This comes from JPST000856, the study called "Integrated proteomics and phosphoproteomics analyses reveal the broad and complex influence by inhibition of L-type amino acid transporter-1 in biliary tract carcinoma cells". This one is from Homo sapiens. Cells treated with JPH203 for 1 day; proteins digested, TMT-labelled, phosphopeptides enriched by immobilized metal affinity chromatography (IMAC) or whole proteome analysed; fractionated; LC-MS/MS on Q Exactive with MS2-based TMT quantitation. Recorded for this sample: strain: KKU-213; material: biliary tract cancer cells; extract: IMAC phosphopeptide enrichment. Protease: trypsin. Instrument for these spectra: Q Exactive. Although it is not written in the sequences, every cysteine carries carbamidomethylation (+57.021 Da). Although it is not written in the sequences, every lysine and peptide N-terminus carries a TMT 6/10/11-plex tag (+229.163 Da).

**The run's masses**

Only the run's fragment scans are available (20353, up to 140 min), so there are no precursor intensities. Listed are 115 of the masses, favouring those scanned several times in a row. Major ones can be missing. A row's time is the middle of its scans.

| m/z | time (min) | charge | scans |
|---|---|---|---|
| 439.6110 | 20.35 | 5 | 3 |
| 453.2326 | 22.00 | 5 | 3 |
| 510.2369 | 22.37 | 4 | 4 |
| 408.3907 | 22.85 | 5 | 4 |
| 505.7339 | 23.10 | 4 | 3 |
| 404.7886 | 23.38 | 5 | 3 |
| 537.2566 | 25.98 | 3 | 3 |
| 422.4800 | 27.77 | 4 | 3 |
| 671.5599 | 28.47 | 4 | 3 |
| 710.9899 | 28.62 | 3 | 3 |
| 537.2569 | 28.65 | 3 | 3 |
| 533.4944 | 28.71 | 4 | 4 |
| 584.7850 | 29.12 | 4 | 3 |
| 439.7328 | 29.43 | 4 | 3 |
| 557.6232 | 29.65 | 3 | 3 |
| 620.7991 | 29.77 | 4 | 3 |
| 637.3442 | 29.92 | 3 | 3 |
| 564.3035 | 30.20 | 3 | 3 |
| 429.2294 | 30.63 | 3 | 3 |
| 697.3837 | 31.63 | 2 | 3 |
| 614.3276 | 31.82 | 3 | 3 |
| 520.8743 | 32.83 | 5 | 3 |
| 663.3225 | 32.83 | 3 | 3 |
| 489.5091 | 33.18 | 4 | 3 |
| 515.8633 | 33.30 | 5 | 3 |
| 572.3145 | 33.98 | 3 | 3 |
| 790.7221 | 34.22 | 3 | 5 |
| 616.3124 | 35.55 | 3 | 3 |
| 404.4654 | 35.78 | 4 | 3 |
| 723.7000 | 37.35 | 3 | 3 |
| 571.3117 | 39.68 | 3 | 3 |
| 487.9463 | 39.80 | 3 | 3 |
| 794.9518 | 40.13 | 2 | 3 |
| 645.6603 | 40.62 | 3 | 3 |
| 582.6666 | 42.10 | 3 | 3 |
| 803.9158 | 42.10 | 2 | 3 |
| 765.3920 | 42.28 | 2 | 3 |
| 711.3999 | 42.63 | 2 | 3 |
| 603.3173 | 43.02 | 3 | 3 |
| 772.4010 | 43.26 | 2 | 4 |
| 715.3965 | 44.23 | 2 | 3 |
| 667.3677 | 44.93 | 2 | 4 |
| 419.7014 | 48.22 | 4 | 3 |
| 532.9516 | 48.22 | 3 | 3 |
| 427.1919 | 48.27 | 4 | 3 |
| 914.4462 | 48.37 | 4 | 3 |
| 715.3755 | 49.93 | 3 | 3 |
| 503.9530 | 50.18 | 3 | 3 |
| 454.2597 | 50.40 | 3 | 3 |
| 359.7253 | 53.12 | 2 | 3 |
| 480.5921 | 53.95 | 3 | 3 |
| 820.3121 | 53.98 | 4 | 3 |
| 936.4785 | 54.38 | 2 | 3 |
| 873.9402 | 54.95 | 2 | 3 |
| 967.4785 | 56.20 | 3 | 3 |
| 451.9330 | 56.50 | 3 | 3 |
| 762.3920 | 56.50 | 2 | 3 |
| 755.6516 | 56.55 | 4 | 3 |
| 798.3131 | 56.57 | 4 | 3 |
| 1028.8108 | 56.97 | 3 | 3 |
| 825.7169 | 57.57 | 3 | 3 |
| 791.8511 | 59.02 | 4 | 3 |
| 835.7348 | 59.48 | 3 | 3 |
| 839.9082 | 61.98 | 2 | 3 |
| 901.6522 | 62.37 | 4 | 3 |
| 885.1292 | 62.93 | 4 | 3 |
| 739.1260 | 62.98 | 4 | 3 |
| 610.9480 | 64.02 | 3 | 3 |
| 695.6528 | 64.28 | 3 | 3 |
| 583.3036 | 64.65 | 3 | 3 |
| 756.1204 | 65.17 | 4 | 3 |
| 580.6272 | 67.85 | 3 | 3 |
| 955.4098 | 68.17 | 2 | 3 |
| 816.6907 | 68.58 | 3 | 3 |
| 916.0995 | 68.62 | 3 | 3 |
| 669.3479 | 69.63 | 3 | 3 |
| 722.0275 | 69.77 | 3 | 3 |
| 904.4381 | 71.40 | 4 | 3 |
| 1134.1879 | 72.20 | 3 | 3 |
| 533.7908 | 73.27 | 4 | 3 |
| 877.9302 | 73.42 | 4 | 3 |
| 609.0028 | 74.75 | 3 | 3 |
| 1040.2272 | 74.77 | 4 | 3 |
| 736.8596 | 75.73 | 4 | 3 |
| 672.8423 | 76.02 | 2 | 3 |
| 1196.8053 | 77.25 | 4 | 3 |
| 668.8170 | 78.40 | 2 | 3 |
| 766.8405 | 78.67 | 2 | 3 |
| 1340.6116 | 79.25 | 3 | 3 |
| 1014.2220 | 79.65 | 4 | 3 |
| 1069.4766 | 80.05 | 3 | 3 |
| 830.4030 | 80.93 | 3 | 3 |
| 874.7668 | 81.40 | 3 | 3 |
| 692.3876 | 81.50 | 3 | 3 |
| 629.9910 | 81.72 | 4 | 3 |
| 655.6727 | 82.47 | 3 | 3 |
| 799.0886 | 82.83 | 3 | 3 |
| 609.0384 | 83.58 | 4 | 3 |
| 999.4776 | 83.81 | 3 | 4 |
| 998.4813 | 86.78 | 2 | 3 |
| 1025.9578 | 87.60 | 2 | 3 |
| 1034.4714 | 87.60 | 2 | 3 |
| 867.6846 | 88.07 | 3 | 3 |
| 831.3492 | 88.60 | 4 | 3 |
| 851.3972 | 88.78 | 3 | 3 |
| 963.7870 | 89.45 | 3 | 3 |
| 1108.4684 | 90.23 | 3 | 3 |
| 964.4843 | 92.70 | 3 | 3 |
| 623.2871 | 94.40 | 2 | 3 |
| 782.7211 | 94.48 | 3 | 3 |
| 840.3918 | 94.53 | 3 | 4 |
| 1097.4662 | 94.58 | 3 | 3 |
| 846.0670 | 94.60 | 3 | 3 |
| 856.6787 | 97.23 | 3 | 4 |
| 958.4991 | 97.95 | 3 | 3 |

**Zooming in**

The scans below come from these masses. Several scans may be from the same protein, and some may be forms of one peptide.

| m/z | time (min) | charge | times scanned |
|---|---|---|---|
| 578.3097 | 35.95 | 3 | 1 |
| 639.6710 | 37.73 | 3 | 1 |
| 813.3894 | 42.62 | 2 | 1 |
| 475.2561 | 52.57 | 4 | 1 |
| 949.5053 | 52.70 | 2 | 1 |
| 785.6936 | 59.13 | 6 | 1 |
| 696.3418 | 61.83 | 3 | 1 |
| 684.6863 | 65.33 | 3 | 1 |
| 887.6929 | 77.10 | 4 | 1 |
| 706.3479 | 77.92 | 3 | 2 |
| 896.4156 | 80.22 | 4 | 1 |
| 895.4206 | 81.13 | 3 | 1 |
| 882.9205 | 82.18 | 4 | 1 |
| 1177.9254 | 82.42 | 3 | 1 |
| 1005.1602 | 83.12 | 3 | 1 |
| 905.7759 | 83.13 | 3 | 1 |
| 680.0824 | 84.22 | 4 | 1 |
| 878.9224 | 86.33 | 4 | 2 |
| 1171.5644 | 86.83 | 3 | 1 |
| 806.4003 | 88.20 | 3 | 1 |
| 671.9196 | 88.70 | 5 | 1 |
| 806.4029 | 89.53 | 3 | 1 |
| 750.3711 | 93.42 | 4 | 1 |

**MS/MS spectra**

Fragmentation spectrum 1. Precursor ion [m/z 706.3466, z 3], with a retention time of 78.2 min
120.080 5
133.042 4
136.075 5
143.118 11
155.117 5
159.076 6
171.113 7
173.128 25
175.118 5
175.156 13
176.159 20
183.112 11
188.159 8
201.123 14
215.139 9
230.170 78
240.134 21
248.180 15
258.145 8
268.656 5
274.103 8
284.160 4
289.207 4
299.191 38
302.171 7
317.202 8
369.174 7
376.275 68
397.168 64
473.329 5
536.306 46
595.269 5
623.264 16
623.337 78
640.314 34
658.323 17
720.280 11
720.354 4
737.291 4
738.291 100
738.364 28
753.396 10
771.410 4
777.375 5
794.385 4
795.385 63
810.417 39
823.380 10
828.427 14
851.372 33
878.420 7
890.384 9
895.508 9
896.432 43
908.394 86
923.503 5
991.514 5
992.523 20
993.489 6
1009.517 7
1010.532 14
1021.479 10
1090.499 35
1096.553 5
Candidate peptides: {"S[Phospho]PEDLGLSLTGDSCK": 0.99}
Protein: TP53-binding protein 1 (TP53BP1, Q12888)
Marked peaks:
y1+ +K	376.275
y2+ +C	536.306
y2++	268.656
y3+ +S	623.337
y4+ +D	738.364
y5+ +G	795.385
y6+ +T	896.432
y7+ +L	1009.517
y8+ +S	1096.553
b1+ +S[Phospho]	397.168
b3+ +PE	623.264
b4+ +D	738.291
b5+ +L	851.372
b6+ +G	908.394
b7+ +L	1021.479
y4-H2O+	720.354
y5-H2O+	777.375
y6-H2O+	878.420
y7-H2O+	991.514
b4-H3PO4+	640.314
b4-H2O+	720.280
b5-H3PO4+	753.396
b6-H3PO4+	810.417
b6-H2O+	890.384
b7-H3PO4+	923.503
b8-H3PO4+	1010.532
b8-H2O+	1090.499
a1+	369.174
a3+	595.269
a5+	823.380
a7+	993.489
int(LG-CO)	143.118
int(TG)	159.076
int(LG)	171.113
int(LS-CO)	173.128
int(LS-H2O)	183.112
int(LS)	201.123
int(LT)	215.139
int(GLS-H2O)	240.134
int(GLS)	258.145
int(TGD)	274.103
int(SLT-H2O)	284.160
int(SLT)	302.171
imm. C(cam)	133.042
cleaved tag	230.170

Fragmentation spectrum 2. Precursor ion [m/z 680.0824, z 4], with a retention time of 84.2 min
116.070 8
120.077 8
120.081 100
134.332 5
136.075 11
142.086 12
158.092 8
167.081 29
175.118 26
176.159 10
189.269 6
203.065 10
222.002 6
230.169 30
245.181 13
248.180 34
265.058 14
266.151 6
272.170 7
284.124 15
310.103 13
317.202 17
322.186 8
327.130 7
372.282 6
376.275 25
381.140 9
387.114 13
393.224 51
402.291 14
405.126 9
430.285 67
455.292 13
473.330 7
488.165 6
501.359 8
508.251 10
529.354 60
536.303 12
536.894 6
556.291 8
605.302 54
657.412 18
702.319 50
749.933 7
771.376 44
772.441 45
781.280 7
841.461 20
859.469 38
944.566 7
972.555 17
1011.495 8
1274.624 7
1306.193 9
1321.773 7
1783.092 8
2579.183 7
Candidate peptides: {"SLVQDSLSTNSSDLVAPS[Phospho]PDAFR via the M+2 peak": 0.95}
Protein: TP53-binding protein 1 (TP53BP1, Q12888)
Marked peaks:
y1+ +R	175.118
y2+ +F	322.186
y3+ +A	393.224
y4+ +D	508.251
y5+ +P	605.302
b1+ +S	317.202
b2+ +L	430.285
b3+ +V	529.354
b4+ +Q	657.412
b5+ +D	772.441
b6+ +S	859.469
b7+ +L	972.555
y1-NH3+	158.092
y7-H3PO4+	771.376
b6-H2O+	841.461
a2+	402.291
a3+	501.359
a7+	944.566
int(DS)	203.065
int(PS[Phospho])	265.058
int(PDA)	284.124
imm. F	120.081
cleaved tag	230.169

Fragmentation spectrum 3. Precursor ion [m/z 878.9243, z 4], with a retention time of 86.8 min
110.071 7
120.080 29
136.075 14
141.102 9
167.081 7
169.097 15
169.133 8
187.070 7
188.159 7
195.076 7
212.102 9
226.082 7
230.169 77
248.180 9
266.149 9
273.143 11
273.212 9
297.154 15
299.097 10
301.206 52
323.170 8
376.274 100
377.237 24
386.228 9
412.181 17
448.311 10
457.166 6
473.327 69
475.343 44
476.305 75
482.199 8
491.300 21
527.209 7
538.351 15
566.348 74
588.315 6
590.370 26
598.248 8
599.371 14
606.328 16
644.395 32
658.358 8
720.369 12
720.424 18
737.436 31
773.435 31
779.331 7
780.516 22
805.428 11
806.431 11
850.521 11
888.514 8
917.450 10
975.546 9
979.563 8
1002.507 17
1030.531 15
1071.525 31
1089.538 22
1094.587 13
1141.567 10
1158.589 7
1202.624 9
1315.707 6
Candidate peptides: {"FVPAENDSILMNPAQDGEVQLS[Phospho]QNDDK": 0.99}
Protein: TP53-binding protein 1 (TP53BP1, Q12888)
Marked peaks:
y1+ +K	376.274
y2+ +D	491.300
y3+ +D	606.328
y4+ +N	720.369
b1+ +F	377.237
b2+ +V	476.305
b4+ +PA	644.395
b5+ +E	773.435
b7+ +ND	1002.507
b8+ +S	1089.538
b9+ +I	1202.624
b10+ +L	1315.707
y3-H2O+	588.315
y6-H3PO4+	917.450
y7-H3PO4+	1030.531
y8-H3PO4+	1158.589
b8-H2O+	1071.525
a2+	448.311
int(PAQ)	297.154
int(PAEN)	412.181
int(PAEND)	527.209
int(PAQDGE)	598.248
imm. F	120.080
cleaved tag	230.169

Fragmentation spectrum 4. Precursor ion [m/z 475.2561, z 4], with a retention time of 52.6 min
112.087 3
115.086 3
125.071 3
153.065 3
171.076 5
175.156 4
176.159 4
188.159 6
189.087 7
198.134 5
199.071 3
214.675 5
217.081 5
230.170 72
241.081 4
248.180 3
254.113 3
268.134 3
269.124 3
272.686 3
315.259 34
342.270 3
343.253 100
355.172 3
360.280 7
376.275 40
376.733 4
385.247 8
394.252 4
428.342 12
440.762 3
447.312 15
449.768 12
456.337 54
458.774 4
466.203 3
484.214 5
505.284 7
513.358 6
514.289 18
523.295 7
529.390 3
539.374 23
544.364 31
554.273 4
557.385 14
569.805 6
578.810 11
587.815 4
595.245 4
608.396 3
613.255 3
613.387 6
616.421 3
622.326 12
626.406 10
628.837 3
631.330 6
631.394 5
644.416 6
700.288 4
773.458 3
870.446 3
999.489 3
Candidate peptides: {"LITSEEERS[Phospho]PAK": 0.98}
Protein: TP53-binding protein 1 (TP53BP1, Q12888)
Marked peaks:
y1+ +K	376.275
y2+ +A	447.312
y3+ +P	544.364
y3++	272.686
b1+ +L	343.253
b2+ +I	456.337
b3+ +T	557.385
b4+ +S	644.416
b5+ +E	773.458
y4-H3PO4+	613.387
y5-H3PO4++	385.247
y6-H3PO4++	449.768
y7-H3PO4++	514.289
y7-H2O++	554.273
y8-H3PO4++	578.810
y9-H3PO4++	622.326
b3-H2O+	539.374
b4-H2O+	626.406
b9-H3PO4++	628.837
a1+	315.259
a2+	428.342
a3+	529.390
a4+	616.421
int(TS-H2O)	171.076
int(TS)	189.087
int(SE-H2O)	199.071
int(SE)	217.081
imm. R-NH3	112.087
cleaved tag	230.170

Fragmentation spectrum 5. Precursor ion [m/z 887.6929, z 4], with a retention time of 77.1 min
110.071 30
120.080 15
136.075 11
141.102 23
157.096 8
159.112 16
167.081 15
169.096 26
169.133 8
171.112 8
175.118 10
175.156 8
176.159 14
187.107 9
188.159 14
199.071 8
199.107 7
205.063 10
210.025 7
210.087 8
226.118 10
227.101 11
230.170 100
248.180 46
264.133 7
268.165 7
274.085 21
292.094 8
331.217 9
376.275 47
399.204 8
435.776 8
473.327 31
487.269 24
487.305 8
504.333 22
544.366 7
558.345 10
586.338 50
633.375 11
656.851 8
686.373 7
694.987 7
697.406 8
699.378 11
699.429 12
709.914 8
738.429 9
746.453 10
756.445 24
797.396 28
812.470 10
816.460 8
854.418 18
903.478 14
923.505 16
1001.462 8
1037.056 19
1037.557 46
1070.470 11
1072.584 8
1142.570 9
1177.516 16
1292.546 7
Candidate peptides: {"TSS[Phospho]VLGM[Oxidation]SVESAPAVEEEKGEELEQK via the M+1 peak": 0.55, "TS[Phospho]SVLGM[Oxidation]SVESAPAVEEEKGEELEQK via the M+1 peak": 0.40}
Protein: TP53-binding protein 1 (TP53BP1, Q12888)
Marked peaks (top candidate):
y1+ +K	376.275
y2+ +Q	504.333
y3+ +E	633.375
y4+ +L	746.453
y8++	709.914
y11++ +EEE	903.478
y14++ +PAV	1037.056
y15++ +A	1072.584
b1+ +T	331.217
b5+	797.396
b6+ +G	854.418
b7+ +M[Oxidation]	1001.462
y2-NH3+	487.305
b3-H3PO4+	487.269
b4-H3PO4+	586.338
b5-H3PO4+	699.429
b6-H3PO4+	756.445
b8-H2O+	1070.470
int(PAV)	268.165
int(GM[Oxidation]S-H2O)	274.085
int(GM[Oxidation]S)	292.094
cleaved tag	230.170
y14++ isotope	1037.557

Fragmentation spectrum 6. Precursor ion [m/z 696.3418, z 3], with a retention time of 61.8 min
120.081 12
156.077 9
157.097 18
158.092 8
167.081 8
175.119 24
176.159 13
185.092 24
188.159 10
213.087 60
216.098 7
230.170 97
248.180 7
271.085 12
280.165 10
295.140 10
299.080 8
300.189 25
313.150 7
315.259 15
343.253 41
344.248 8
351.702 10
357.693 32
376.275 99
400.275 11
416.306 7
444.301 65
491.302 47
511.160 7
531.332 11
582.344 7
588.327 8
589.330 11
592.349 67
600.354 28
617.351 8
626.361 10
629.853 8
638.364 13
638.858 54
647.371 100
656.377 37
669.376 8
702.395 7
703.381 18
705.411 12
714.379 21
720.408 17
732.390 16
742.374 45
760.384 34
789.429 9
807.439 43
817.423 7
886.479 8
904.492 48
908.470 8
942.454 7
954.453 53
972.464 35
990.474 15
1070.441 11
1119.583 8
Candidate peptides: {"LTSS[Phospho]CPDLPSQTDK": 0.90, "LTS[Phospho]SCPDLPSQTDK": 0.05}
Protein: Syntaxin-17 (STX17, P56962)
Marked peaks (top candidate):
y1+ +K	376.275
y2+ +D	491.302
y3+ +T	592.349
y4+ +Q	720.408
y5+ +S	807.439
y6+ +P	904.492
b1+ +L	343.253
b2+ +T	444.301
b3+ +S	531.332
b7+	1070.441
y4-H2O+	702.395
y4-NH3+	703.381
y4-H2O++	351.702
y5-H2O+	789.429
y6-H2O+	886.479
b4-H3PO4+	600.354
b5-H3PO4+	760.384
b7-H3PO4+	972.464
a1+	315.259
a2+	416.306
int(PS-CO)	157.097
int(PS-H2O)	167.081
int(PS)	185.092
int(PD)	213.087
int(SQ)	216.098
int(PSQ-H2O)	295.140
int(PSQ)	313.150
cleaved tag	230.170

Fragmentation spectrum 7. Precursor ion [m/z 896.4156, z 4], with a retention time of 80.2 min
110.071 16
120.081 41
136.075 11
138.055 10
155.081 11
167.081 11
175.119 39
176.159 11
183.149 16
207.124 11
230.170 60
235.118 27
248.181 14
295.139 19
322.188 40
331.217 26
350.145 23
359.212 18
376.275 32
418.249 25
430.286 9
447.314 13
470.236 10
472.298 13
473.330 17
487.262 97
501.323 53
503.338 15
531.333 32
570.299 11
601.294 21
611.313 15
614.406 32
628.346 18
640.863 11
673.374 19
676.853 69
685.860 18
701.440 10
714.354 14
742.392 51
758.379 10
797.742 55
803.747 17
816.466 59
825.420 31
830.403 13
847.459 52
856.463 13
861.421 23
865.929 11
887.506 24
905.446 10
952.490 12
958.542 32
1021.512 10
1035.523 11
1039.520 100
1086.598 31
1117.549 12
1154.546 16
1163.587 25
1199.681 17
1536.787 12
Candidate peptides: {"TVAISDAAQLPHDYCTT[Phospho]PGGTLFSTT[Phospho]PGGTR via the M+1 peak": 0.40, "TVAISDAAQLPHDY[Phospho]CTTPGGTLFSTT[Phospho]PGGTR via the M+1 peak": 0.20, "TVAISDAAQLPHDYCTTPGGT[Phospho]LFSTT[Phospho]PGGTR via the M+1 peak": 0.10, "TVAISDAAQLPHDYCT[Phospho]TPGGTLFSTT[Phospho]PGGTR via the M+1 peak": 0.05}
Protein: Eukaryotic translation initiation factor 4E-binding protein 2 (EIF4EBP2, Q13542), if the peptide is right
Marked peaks (top candidate):
y1+ +R	175.119
y5+	487.262
b1+ +T	331.217
b2+ +V	430.286
b3+ +A	501.323
b4+ +I	614.406
b5+ +S	701.440
b6+ +D	816.466
b7+ +A	887.506
b8+ +A	958.542
b9+ +Q	1086.598
b10+ +L	1199.681
y5-NH3+	470.236
y6-H3PO4+	570.299
y8-H3PO4+	758.379
y9-H3PO4+	905.446
a3+	473.330
int(PHD)	350.145
imm. H	110.071
imm. F	120.081
imm. Y	136.075
cleaved tag	230.170

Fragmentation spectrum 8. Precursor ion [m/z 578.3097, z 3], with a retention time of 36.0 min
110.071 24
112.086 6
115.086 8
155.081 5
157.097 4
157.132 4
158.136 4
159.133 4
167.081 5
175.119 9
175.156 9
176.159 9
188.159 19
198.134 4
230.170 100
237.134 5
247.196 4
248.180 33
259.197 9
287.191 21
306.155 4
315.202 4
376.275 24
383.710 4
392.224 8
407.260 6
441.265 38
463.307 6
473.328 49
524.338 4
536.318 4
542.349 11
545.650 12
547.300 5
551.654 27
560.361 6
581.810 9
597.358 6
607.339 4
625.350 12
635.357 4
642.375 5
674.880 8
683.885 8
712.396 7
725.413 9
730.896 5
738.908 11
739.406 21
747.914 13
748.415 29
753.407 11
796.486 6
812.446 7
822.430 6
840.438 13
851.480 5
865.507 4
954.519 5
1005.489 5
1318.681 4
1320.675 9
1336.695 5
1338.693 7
Candidate peptides: {"GPGPSQS[Phospho]PRSPK": 0.90, "GPGPSQSPRS[Phospho]PK": 0.10}
Protein: Calmodulin-regulated spectrin-associated protein 3 (CAMSAP3, Q9P1Y5)
Marked peaks (top candidate):
y1+ +K	376.275
y2+ +P	473.328
y3+ +S	560.361
y5++ +PR	407.260
b1+ +G	287.191
b3+ +PG	441.265
b5+ +PS	625.350
b6+ +Q	753.407
y3-H2O+	542.349
y5-NH3+	796.486
y11-H3PO4++	674.880
b5-H2O+	607.339
b7-H3PO4+	822.430
b10-H3PO4++	581.810
a1+	259.197
a5+	597.358
a6+	725.413
parent-H3PO4+++	545.650
imm. R-NH3	112.086
cleaved tag	230.170

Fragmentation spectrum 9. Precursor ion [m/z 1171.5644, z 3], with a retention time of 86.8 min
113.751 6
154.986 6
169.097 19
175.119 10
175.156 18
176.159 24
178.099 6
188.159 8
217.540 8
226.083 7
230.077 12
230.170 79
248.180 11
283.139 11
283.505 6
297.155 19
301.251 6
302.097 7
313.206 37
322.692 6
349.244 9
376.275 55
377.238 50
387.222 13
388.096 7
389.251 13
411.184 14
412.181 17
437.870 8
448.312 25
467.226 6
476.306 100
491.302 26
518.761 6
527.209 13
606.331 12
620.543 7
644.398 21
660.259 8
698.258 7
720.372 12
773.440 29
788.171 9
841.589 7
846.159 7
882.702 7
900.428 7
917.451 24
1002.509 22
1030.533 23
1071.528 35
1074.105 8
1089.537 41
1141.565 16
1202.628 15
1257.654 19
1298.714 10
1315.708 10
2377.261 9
The same neutral mass as scan 3, in a different charge state and at about the same time. Recurring here: that scan's b7+, b8+, b9+, b10+, y1+, y2+, y3+ and y4+.
Candidate peptides: {"FVPAENDSILMNPAQDGEVQLS[Phospho]QNDDK": 0.99}
Protein: TP53-binding protein 1 (TP53BP1, Q12888)
Marked peaks:
y1+ +K	376.275
y2+ +D	491.302
y3+ +D	606.331
y4+ +N	720.372
b1+ +F	377.238
b2+ +V	476.306
b4+ +PA	644.398
b5+ +E	773.440
b7+ +ND	1002.509
b8+ +S	1089.537
b9+ +I	1202.628
b10+ +L	1315.708
y6-H3PO4+	917.451
y7-H3PO4+	1030.533
y9-H3PO4+	1257.654
b8-H2O+	1071.528
a1+	349.244
a2+	448.312
int(PA)	169.097
int(ND)	230.077
int(NPA)	283.139
int(PAQ)	297.155
int(DGE)	302.097
int(PAEN)	412.181
int(PAEND)	527.209
cleaved tag	230.170

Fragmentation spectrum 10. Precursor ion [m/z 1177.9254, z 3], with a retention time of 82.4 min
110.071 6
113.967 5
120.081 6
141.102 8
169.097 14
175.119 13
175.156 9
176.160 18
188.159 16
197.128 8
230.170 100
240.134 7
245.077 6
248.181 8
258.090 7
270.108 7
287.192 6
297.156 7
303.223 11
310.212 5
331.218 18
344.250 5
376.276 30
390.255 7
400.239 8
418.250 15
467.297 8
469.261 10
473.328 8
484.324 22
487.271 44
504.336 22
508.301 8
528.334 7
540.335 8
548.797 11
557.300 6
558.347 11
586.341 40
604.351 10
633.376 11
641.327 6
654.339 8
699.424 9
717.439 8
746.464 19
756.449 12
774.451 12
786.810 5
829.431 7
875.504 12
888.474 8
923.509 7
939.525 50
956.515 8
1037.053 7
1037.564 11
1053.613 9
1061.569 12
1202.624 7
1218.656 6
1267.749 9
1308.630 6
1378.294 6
Candidate peptides: {"TSSVLGMS[Phospho]VESAPAVEEEKGEELEQK via the M+1 peak": 0.90, "TSS[Phospho]VLGMSVESAPAVEEEKGEELEQK via the M+1 peak": 0.05}
Protein: TP53-binding protein 1 (TP53BP1, Q12888)
Marked peaks (top candidate):
y1+ +K	376.276
y2+ +Q	504.336
y3+ +E	633.376
y4+ +L	746.464
y5+ +E	875.504
y7+ +GE	1061.569
y14++	1037.053
b1+ +T	331.218
b2+ +S	418.250
b4+ +SV	604.351
b5+ +L	717.439
b6+ +G	774.451
b2-H2O+	400.239
b3-H2O+	487.271
b4-H2O+	586.341
b5-H2O+	699.424
b6-H2O+	756.449
b10-H3PO4+	1202.624
a1+	303.223
a2+	390.255
int(APA)	240.134
cleaved tag	230.170

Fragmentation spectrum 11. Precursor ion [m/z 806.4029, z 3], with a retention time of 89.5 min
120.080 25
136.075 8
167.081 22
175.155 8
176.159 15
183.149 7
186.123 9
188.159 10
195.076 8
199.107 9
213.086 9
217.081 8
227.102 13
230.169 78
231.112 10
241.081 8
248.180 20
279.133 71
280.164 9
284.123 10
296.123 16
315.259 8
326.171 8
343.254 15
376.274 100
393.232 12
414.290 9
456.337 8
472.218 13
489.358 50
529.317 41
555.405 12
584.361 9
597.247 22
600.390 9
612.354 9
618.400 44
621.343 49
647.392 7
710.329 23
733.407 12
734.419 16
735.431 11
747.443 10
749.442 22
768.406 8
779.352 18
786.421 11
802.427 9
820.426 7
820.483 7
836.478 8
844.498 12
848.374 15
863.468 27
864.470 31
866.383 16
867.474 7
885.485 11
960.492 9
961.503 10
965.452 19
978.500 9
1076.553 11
Candidate peptides: {"S[Phospho]EALSSVLDQEEAMEIK": 0.99}
Protein: TP53-binding protein 1 (TP53BP1, Q12888)
Marked peaks:
y1+ +K	376.274
y2+ +I	489.358
y3+ +E	618.400
y4+ +M	749.442
y5+ +A	820.483
b3+ +S[Phospho]EA	597.247
b4+ +L	710.329
y3-H2O+	600.390
b4-H3PO4+	612.354
b5-H2O+	779.352
b6-H3PO4+	786.421
b6-H2O+	866.383
b7-H3PO4+	885.485
b7-H2O+	965.452
cleaved tag	230.169

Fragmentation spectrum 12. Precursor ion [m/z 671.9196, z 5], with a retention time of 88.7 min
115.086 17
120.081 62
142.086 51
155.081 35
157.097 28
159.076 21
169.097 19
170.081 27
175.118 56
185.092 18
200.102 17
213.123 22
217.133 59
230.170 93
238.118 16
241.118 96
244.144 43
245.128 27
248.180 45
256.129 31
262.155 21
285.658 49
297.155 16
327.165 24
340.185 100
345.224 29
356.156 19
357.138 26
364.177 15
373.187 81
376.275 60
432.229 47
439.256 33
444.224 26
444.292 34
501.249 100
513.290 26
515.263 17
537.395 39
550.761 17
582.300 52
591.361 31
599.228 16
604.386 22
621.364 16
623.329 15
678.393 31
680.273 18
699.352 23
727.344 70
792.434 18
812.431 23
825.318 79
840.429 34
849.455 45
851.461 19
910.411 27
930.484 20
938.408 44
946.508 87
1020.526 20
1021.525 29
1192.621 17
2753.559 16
Candidate peptides: {"SDS[Phospho]PEIPFQAAAGPSDGLDASSPGNSFVGLR": 0.90}
Protein: TP53-binding protein 1 (TP53BP1, Q12888)
Marked peaks:
y1+ +R	175.118
y3+ +GL	345.224
y4+ +V	444.292
y5+ +F	591.361
y6+ +S	678.393
y7+ +N	792.434
y8+ +G	849.455
y9+ +P	946.508
b2+ +SD	432.229
b3+ +S[Phospho]	599.228
b5+ +PE	825.318
b6+ +I	938.408
b3-H3PO4+	501.249
b5-H3PO4+	727.344
b6-H3PO4+	840.429
a6+	910.411
int(AAG)	200.102
int(AAGP)	297.155
int(PEI)	340.185
int(SPGN)	356.156
int(GPSD)	357.138
int(PFQ)	373.187
int(PFQA)	444.224
int(PFQAA)	515.263
imm. F	120.081
cleaved tag	230.170

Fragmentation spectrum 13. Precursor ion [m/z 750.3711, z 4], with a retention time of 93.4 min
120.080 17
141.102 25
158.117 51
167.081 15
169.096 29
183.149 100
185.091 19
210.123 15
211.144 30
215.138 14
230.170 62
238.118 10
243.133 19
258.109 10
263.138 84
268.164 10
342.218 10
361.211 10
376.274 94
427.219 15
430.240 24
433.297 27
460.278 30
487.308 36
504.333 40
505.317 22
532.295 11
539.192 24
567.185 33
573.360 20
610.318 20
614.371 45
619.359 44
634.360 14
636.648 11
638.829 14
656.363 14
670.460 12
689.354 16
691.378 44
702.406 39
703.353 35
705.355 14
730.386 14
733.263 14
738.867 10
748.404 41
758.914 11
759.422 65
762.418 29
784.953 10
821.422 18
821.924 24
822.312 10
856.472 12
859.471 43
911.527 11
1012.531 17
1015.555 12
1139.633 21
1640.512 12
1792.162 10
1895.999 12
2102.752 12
Candidate peptides: {"MVIQ[Deamidated]GPSSPQGEAMVT[Phospho]DVLEDQK": 0.90}
Protein: TP53-binding protein 1 (TP53BP1, Q12888)
Marked peaks:
y1+ +K	376.274
y2+ +Q	504.333
y3+ +D	619.359
y4+ +E	748.404
b1+ +M	361.211
b2+ +V	460.278
b3+ +I	573.360
b4+ +Q[Deamidated]	702.406
b5+ +G	759.422
b6+ +P	856.472
y2-NH3+	487.308
y4-H2O+	730.386
b8-H2O+	1012.531
int(GEA)	258.109
cleaved tag	230.170

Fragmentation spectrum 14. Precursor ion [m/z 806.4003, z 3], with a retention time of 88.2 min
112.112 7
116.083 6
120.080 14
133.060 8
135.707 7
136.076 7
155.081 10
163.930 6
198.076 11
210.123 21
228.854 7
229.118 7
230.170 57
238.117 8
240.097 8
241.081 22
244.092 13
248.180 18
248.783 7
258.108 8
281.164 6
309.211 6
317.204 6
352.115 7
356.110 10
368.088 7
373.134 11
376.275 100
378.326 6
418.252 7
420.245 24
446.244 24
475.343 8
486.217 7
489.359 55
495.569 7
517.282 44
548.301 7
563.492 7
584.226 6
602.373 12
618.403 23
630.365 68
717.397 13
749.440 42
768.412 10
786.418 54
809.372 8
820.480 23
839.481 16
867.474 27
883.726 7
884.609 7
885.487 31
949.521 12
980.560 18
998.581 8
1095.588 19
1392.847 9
The same precursor as scan 11. A modification may sit on another residue here, which would move the fragments between the two sites. Recurring here: that scan's y1+, y2+, y3+, y4+ and y5+.
Candidate peptides: {"SEALSS[Phospho]VLDQEEAMEIK": 0.98}
Protein: TP53-binding protein 1 (TP53BP1, Q12888)
Marked peaks:
y1+ +K	376.275
y2+ +I	489.359
y3+ +E	618.403
y4+ +M	749.440
y5+ +A	820.480
y6+ +E	949.521
b1+ +S	317.204
b2+ +E	446.244
b3+ +A	517.282
b4+ +L	630.365
b5+ +S	717.397
b6-H3PO4+	786.418
b7-H3PO4+	885.487
a2+	418.252
a4+	602.373
int(LD)	229.118
int(QE-H2O)	240.097
int(DQ)	244.092
int(QE)	258.108
int(DQE)	373.134
int(LDQE)	486.217
cleaved tag	230.170

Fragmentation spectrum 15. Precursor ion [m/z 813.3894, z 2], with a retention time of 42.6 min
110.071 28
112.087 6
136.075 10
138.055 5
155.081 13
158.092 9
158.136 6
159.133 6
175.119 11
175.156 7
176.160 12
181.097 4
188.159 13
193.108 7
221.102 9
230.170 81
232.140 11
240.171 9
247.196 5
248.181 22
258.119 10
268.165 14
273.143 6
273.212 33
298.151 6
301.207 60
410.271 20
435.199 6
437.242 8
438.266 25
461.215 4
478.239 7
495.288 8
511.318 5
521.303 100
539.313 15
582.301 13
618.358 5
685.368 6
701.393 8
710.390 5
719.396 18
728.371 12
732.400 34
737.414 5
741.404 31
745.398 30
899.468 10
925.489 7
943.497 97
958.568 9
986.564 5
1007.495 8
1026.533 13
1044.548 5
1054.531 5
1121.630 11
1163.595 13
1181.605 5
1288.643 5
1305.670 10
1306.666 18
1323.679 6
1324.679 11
Candidate peptides: unassigned

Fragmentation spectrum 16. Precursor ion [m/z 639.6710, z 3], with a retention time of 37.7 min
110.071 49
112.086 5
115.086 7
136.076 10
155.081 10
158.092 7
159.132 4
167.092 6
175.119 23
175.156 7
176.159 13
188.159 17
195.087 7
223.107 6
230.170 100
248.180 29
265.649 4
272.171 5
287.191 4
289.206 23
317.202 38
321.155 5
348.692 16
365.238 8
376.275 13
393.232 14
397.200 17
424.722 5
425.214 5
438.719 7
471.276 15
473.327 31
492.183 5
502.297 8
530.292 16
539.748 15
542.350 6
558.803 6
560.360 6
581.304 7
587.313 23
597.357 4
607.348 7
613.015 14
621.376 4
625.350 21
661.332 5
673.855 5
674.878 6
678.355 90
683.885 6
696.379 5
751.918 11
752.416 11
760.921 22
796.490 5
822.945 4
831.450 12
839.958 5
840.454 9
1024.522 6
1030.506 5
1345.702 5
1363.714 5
Candidate peptides: {"SPGPGPSQS[Phospho]PRSPK": 0.45, "SPGPGPS[Phospho]QSPRSPK": 0.30, "SPGPGPSQSPRS[Phospho]PK": 0.10}
Protein: Calmodulin-regulated spectrin-associated protein 3 (CAMSAP3, Q9P1Y5)
Marked peaks (top candidate):
y1+ +K	376.275
y2+ +P	473.327
y3+ +S	560.360
b1+ +S	317.202
b3+ +PG	471.276
b5+ +PG	625.350
y3-H2O+	542.350
y3-NH3++	272.171
y5-NH3+	796.490
y11-H3PO4++	674.878
y13-H3PO4++	751.918
b12-H3PO4++	673.855
a1+	289.206
a5+	597.357
imm. R-NH3	112.086
cleaved tag	230.170
y13-H3PO4++ isotope	752.416

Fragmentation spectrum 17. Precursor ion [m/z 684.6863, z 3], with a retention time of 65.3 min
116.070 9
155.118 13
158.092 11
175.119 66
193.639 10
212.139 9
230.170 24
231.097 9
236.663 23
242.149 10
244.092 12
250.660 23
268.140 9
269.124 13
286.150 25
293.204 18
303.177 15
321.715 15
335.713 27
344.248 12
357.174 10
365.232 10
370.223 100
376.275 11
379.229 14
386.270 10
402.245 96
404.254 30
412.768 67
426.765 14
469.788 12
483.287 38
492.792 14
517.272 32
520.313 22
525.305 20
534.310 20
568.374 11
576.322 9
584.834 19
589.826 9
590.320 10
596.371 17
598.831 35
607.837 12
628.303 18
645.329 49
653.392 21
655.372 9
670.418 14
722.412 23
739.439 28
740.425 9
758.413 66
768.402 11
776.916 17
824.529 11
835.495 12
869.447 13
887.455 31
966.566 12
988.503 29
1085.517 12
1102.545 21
Candidate peptides: {"RNLGS[Phospho]INTELQDVQR": 0.99}
Protein: Vesicle-trafficking protein SEC22b (SEC22B, O75396)
Marked peaks:
y1+ +R	175.119
y2+ +Q	303.177
y3+ +V	402.245
y4+ +D	517.272
y5+ +Q	645.329
y6+ +L	758.413
y7+ +E	887.455
y8+ +T	988.503
y9+ +N	1102.545
b1+ +R	386.270
b1++	193.639
b2++ +N	250.660
b4+ +LG	670.418
b4++	335.713
y1-NH3+	158.092
y2-NH3+	286.150
y5-NH3+	628.303
y7-H2O+	869.447
y9-NH3+	1085.517
b2-NH3+	483.287
b2-NH3++	242.149
b3-NH3+	596.371
b4-NH3+	653.392
b5-H3PO4+	739.439
b5-H3PO4++	370.223
b6-H3PO4++	426.765
b7-H3PO4+	966.566
b8-H3PO4++	534.310
b9-H3PO4++	598.831
b10-H3PO4++	655.372
b12-H3PO4++	776.916
int(TE)	231.097
int(QD)	244.092
int(LQD)	357.174
cleaved tag	230.170

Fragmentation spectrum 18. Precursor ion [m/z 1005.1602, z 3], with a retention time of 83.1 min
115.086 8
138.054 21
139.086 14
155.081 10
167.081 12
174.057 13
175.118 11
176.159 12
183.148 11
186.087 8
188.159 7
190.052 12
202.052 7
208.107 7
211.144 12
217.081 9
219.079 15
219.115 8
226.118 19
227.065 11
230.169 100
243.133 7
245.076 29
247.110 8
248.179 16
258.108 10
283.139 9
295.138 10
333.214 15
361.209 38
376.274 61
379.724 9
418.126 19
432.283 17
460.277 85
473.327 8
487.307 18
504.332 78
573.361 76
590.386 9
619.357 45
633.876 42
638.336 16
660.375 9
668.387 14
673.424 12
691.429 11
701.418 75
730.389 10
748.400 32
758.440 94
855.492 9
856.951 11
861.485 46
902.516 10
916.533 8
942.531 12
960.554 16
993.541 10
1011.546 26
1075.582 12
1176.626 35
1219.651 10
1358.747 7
Against scan 13, the neutral mass is about 15.00 Da heavier. Shared peaks include that scan's b1+, b2+, b3+, y1+, y2+, y3+ and y4+.
Candidate peptides: {"MVIQGPSS[Phospho]PQGEAM[Oxidation]VTDVLEDQK": 0.95}
Protein: TP53-binding protein 1 (TP53BP1, Q12888)
Marked peaks:
y1+ +K	376.274
y2+ +Q	504.332
y3+ +D	619.357
y4+ +E	748.400
y5+ +L	861.485
y6+ +V	960.554
y7+ +D	1075.582
y8+ +T	1176.626
b1+ +M	361.209
b2+ +V	460.277
b3+ +I	573.361
b4+ +Q	701.418
b5+ +G	758.440
b6+ +P	855.492
b7+ +S	942.531
y2-NH3+	487.307
y4-H2O+	730.389
b8-H3PO4+	1011.546
a1+	333.214
a2+	432.283
a4+	673.424
int(GP)	155.081
int(QG)	186.087
int(TD)	217.081
int(AM[Oxidation])	219.079
int(M[Oxidation]V-CO)	219.115
int(PQ)	226.118
int(ED-H2O)	227.065
int(LE)	243.133
int(ED)	245.076
int(M[Oxidation]V)	247.110
int(GEA)	258.108
int(QGP)	283.139
cleaved tag	230.169

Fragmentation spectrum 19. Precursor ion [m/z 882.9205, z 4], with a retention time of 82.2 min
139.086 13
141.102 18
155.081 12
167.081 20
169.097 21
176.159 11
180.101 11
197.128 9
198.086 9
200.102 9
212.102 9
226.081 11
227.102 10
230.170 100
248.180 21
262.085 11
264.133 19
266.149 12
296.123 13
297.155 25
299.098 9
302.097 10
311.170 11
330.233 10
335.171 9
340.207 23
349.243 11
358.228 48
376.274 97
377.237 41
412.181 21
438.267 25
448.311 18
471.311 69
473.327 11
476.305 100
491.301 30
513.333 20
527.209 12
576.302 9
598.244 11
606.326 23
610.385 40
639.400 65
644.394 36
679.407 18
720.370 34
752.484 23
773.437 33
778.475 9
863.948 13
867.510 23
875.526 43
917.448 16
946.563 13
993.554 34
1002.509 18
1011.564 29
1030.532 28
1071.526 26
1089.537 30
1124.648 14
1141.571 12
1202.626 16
Compared with scan 9, the neutral mass is about 15.98 Da heavier. Recurring here: that scan's b5+, b7+, b8+, b9+, y1+, y2+, y3+ and y4+.
Candidate peptides: {"FVPAENDSILM[Oxidation]NPAQDGEVQLS[Phospho]QNDDK": 0.99}
Protein: TP53-binding protein 1 (TP53BP1, Q12888)
Marked peaks:
y1+ +K	376.274
y2+ +D	491.301
y3+ +D	606.326
y4+ +N	720.370
b1+ +F	377.237
b2+ +V	476.305
b4+ +PA	644.394
b5+ +E	773.437
b7+ +ND	1002.509
b8+ +S	1089.537
b9+ +I	1202.626
y6-H3PO4+	917.448
y7-H3PO4+	1030.532
b8-H2O+	1071.526
a1+	349.243
a2+	448.311
int(PAQ)	297.155
int(DGE)	302.097
int(PAEN)	412.181
int(PAEND)	527.209
int(PAQDGE)	598.244
cleaved tag	230.170

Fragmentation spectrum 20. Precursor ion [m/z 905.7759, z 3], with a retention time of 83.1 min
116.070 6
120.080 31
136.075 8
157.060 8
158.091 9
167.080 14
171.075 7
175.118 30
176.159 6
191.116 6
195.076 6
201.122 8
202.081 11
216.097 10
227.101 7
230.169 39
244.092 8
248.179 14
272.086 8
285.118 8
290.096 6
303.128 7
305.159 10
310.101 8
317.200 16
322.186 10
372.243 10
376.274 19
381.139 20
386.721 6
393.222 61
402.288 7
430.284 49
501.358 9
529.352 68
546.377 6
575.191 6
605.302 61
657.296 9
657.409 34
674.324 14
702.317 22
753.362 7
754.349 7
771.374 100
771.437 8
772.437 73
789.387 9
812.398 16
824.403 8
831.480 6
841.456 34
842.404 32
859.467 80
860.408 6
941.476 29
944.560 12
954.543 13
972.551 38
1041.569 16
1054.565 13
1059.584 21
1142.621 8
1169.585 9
Candidate peptides: {"SLVQDSLSTNSSDLVAPS[Phospho]PDAFR": 0.99}
Protein: TP53-binding protein 1 (TP53BP1, Q12888)
Marked peaks:
y1+ +R	175.118
y2+ +F	322.186
y3+ +A	393.222
y5+ +PD	605.302
b1+ +S	317.200
b2+ +L	430.284
b3+ +V	529.352
b4+ +Q	657.409
b5+ +D	772.437
b6+ +S	859.467
b7+ +L	972.551
b8+ +S	1059.584
y1-NH3+	158.091
y2-NH3+	305.159
y6-H3PO4+	674.324
y7-H3PO4+	771.374
y8-H3PO4+	842.404
y9-H3PO4+	941.476
y10-H3PO4+	1054.565
y11-H3PO4+	1169.585
b6-H2O+	841.456
b7-H2O+	954.543
b8-H2O+	1041.569
b9-H2O+	1142.621
a2+	402.288
a3+	501.358
a7+	944.560
int(SL)	201.122
int(NS)	202.081
int(TN)	216.097
int(QD)	244.092
int(SSD-H2O)	272.086
int(STN-H2O)	285.118
int(SSD)	290.096
int(STN)	303.128
imm. F	120.080
cleaved tag	230.169

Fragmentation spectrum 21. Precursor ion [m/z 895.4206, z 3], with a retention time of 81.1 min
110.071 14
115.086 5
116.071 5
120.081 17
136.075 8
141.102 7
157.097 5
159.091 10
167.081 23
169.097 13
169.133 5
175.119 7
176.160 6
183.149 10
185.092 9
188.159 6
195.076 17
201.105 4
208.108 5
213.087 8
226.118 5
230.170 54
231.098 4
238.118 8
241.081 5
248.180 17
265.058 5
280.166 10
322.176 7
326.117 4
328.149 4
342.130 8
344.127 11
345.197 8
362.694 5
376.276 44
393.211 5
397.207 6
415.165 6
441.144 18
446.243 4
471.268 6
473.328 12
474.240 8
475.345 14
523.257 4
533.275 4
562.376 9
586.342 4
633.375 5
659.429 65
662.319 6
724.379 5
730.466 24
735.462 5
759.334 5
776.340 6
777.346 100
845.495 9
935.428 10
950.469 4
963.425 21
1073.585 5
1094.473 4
Candidate peptides: {"DESTDWPLSS[Phospho]PSPMDAPSVK": 0.50, "DESTDWPLSSPS[Phospho]PMDAPSVK": 0.35, "DESTDWPLS[Phospho]SPSPMDAPSVK": 0.15}
Protein: Eukaryotic translation initiation factor 2-alpha kinase 3 (EIF2AK3, Q9NZJ5)
Marked peaks (top candidate):
y1+ +K	376.276
y2+ +V	475.345
y3+ +S	562.376
y4+ +P	659.429
y5+ +A	730.466
y6+ +D	845.495
y8+ +PM	1073.585
b1+ +D	345.197
b2+ +E	474.240
b4+ +ST	662.319
b5+ +D	777.346
b6+ +W	963.425
b5-H2O+	759.334
a2+	446.243
a3+	533.275
a6+	935.428
int(AP-CO)	141.102
int(PS-CO)	157.097
int(PS-H2O)	167.081
int(AP)	169.097
int(PS)	185.092
int(S[Phospho]P)	265.058
int(PMD)	344.127
int(PMDA)	415.165
imm. W	159.091
cleaved tag	230.170

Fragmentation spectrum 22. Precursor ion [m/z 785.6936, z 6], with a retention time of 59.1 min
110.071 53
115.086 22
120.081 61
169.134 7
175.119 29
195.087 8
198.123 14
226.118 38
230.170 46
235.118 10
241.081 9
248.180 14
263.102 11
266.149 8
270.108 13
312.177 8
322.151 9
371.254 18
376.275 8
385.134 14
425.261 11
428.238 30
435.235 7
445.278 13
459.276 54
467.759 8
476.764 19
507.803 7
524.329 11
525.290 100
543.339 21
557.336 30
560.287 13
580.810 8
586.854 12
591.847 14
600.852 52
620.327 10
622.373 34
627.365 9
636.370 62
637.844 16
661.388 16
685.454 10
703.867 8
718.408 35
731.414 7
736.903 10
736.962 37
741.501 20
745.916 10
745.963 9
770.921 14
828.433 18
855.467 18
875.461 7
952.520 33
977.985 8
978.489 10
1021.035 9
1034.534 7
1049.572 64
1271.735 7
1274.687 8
Candidate peptides: {"GSGEKPVSAPGDDTES[Phospho]LHS[Phospho]QGEEEFDMPQPPHGHVLHR": 0.55, "GSGEKPVSAPGDDT[Phospho]ESLHS[Phospho]QGEEEFDMPQPPHGHVLHR": 0.35, "GSGEKPVSAPGDDT[Phospho]ES[Phospho]LHSQGEEEFDMPQPPHGHVLHR": 0.10}
Protein: TP53-binding protein 1 (TP53BP1, Q12888)
Marked peaks (top candidate):
y1+ +R	175.119
y2+ +H	312.177
y3+ +L	425.261
y4+ +V	524.329
y5+ +H	661.388
y6+ +G	718.408
y7+ +H	855.467
y7++	428.238
y8+ +P	952.520
y8++	476.764
y9+ +P	1049.572
y9++	525.290
y11+ +PQ	1274.687
y11++	637.844
b4+	560.287
b5++ +K	459.276
b6++ +P	507.803
b7++ +V	557.336
b8++ +S	600.852
b9+ +A	1271.735
b9++	636.370
b12++ +PGD	770.921
b13++ +D	828.433
y10-NH3++	580.810
b8-H2O++	591.847
b9-H2O++	627.365
b16-H3PO4++	977.985
b17-H3PO4++	1034.534
int(HG)	195.087
int(PQ-CO)	198.123
int(PQ)	226.118
int(PH)	235.118
int(FD)	263.102
int(PGD)	270.108
int(PGDD)	385.134
imm. H	110.071
imm. F	120.081
cleaved tag	230.170
b16-H3PO4++ isotope	978.489

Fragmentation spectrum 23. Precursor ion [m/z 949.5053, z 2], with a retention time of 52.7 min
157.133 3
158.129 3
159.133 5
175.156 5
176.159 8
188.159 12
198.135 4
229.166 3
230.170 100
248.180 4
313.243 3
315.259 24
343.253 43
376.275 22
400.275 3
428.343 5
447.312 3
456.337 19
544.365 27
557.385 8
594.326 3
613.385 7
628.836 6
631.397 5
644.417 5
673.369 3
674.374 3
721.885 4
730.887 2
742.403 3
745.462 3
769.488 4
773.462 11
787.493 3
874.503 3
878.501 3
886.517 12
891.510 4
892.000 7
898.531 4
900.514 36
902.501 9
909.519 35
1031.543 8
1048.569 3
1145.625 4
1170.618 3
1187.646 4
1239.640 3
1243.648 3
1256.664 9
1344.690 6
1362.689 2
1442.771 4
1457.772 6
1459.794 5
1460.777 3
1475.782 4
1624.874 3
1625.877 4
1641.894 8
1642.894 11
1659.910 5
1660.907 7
The same neutral mass as scan 4, at another charge and at about the same time. The peaks in common include that scan's b1+, b2+, b3+, b4+, b5+, y1+, y2+ and y3+.
Candidate peptides: {"LITSEEERS[Phospho]PAK": 0.99}
Protein: TP53-binding protein 1 (TP53BP1, Q12888)
Marked peaks:
y1+ +K	376.275
y2+ +A	447.312
y3+ +P	544.365
b1+ +L	343.253
b2+ +I	456.337
b3+ +T	557.385
b4+ +S	644.417
b5+ +E	773.462
b6+ +E	902.501
b7+ +E	1031.543
b8+ +R	1187.646
b8++	594.326
y4-H3PO4+	613.385
y5-H3PO4+	769.488
y6-H3PO4+	898.531
y9-H3PO4+	1243.648
y10-H3PO4+	1344.690
y11-H3PO4+	1457.772
b8-NH3+	1170.618
b9-H3PO4+	1256.664
b9-H3PO4++	628.836
a1+	315.259
a2+	428.343
a5+	745.462
a6+	874.503
parent-H3PO4++	900.514
cleaved tag	230.170

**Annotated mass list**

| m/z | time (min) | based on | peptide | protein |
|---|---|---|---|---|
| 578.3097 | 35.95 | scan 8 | GPGPSQS[Phospho]PRSPK (site uncertain) | CAMSAP3 |
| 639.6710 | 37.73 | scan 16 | SPGPGPSQS[Phospho]PRSPK (site uncertain) | CAMSAP3 |
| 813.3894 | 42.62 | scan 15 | not assigned | - |
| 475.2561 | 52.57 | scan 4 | LITSEEERS[Phospho]PAK | TP53BP1 |
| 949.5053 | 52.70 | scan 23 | LITSEEERS[Phospho]PAK | TP53BP1 |
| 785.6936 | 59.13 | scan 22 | GSGEKPVSAPGDDTES[Phospho]LHS[Phospho]QGEEEFDMPQPPHGHVLHR (site uncertain) | TP53BP1 |
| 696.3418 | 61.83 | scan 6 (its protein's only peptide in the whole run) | LTSS[Phospho]CPDLPSQTDK (site uncertain) | STX17 (rests on one peptide) |
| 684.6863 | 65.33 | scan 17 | RNLGS[Phospho]INTELQDVQR | SEC22B |
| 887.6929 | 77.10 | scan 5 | TSS[Phospho]VLGM[Oxidation]SVESAPAVEEEKGEELEQK via the M+1 peak (site uncertain) | TP53BP1 |
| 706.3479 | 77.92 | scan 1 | S[Phospho]PEDLGLSLTGDSCK | TP53BP1 |
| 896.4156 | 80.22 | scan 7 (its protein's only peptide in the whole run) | TVAISDAAQLPHDYCTT[Phospho]PGGTLFSTT[Phospho]PGGTR via the M+1 peak (only a guess) | EIF4EBP2, if the peptide is right (rests on one peptide) |
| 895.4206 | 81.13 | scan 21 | DESTDWPLSS[Phospho]PSPMDAPSVK (site uncertain) | EIF2AK3 |
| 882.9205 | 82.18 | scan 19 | FVPAENDSILM[Oxidation]NPAQDGEVQLS[Phospho]QNDDK | TP53BP1 |
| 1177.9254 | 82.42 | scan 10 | TSSVLGMS[Phospho]VESAPAVEEEKGEELEQK via the M+1 peak (site uncertain) | TP53BP1 |
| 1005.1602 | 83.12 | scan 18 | MVIQGPSS[Phospho]PQGEAM[Oxidation]VTDVLEDQK | TP53BP1 |
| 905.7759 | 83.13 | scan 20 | SLVQDSLSTNSSDLVAPS[Phospho]PDAFR | TP53BP1 |
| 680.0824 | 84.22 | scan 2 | SLVQDSLSTNSSDLVAPS[Phospho]PDAFR via the M+2 peak | TP53BP1 |
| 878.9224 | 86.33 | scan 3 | FVPAENDSILMNPAQDGEVQLS[Phospho]QNDDK | TP53BP1 |
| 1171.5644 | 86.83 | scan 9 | FVPAENDSILMNPAQDGEVQLS[Phospho]QNDDK | TP53BP1 |
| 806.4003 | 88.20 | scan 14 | SEALSS[Phospho]VLDQEEAMEIK | TP53BP1 |
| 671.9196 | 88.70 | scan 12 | SDS[Phospho]PEIPFQAAAGPSDGLDASSPGNSFVGLR | TP53BP1 |
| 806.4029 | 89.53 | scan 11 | S[Phospho]EALSSVLDQEEAMEIK | TP53BP1 |
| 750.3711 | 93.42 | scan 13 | MVIQ[Deamidated]GPSSPQGEAMVT[Phospho]DVLEDQK | TP53BP1 |

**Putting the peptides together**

- Scans 1, 2, 3, 4, 5, 9, 10, 11, 12, 13, 14, 18, 19, 20, 22 and 23: 9 peptides of TP53-binding protein 1 (TP53BP1, Q12888). These scans cover residues 117-142, 349-371, 500-514, 559-585, 635-651, 1107-1129, 1201-1238, 1460-1490 and 1670-1681 of its 1972 residues.
- Scans 8 and 16: 2 peptides of Calmodulin-regulated spectrin-associated protein 3 (CAMSAP3, Q9P1Y5). These scans cover residues 769-782 of its 1249 residues.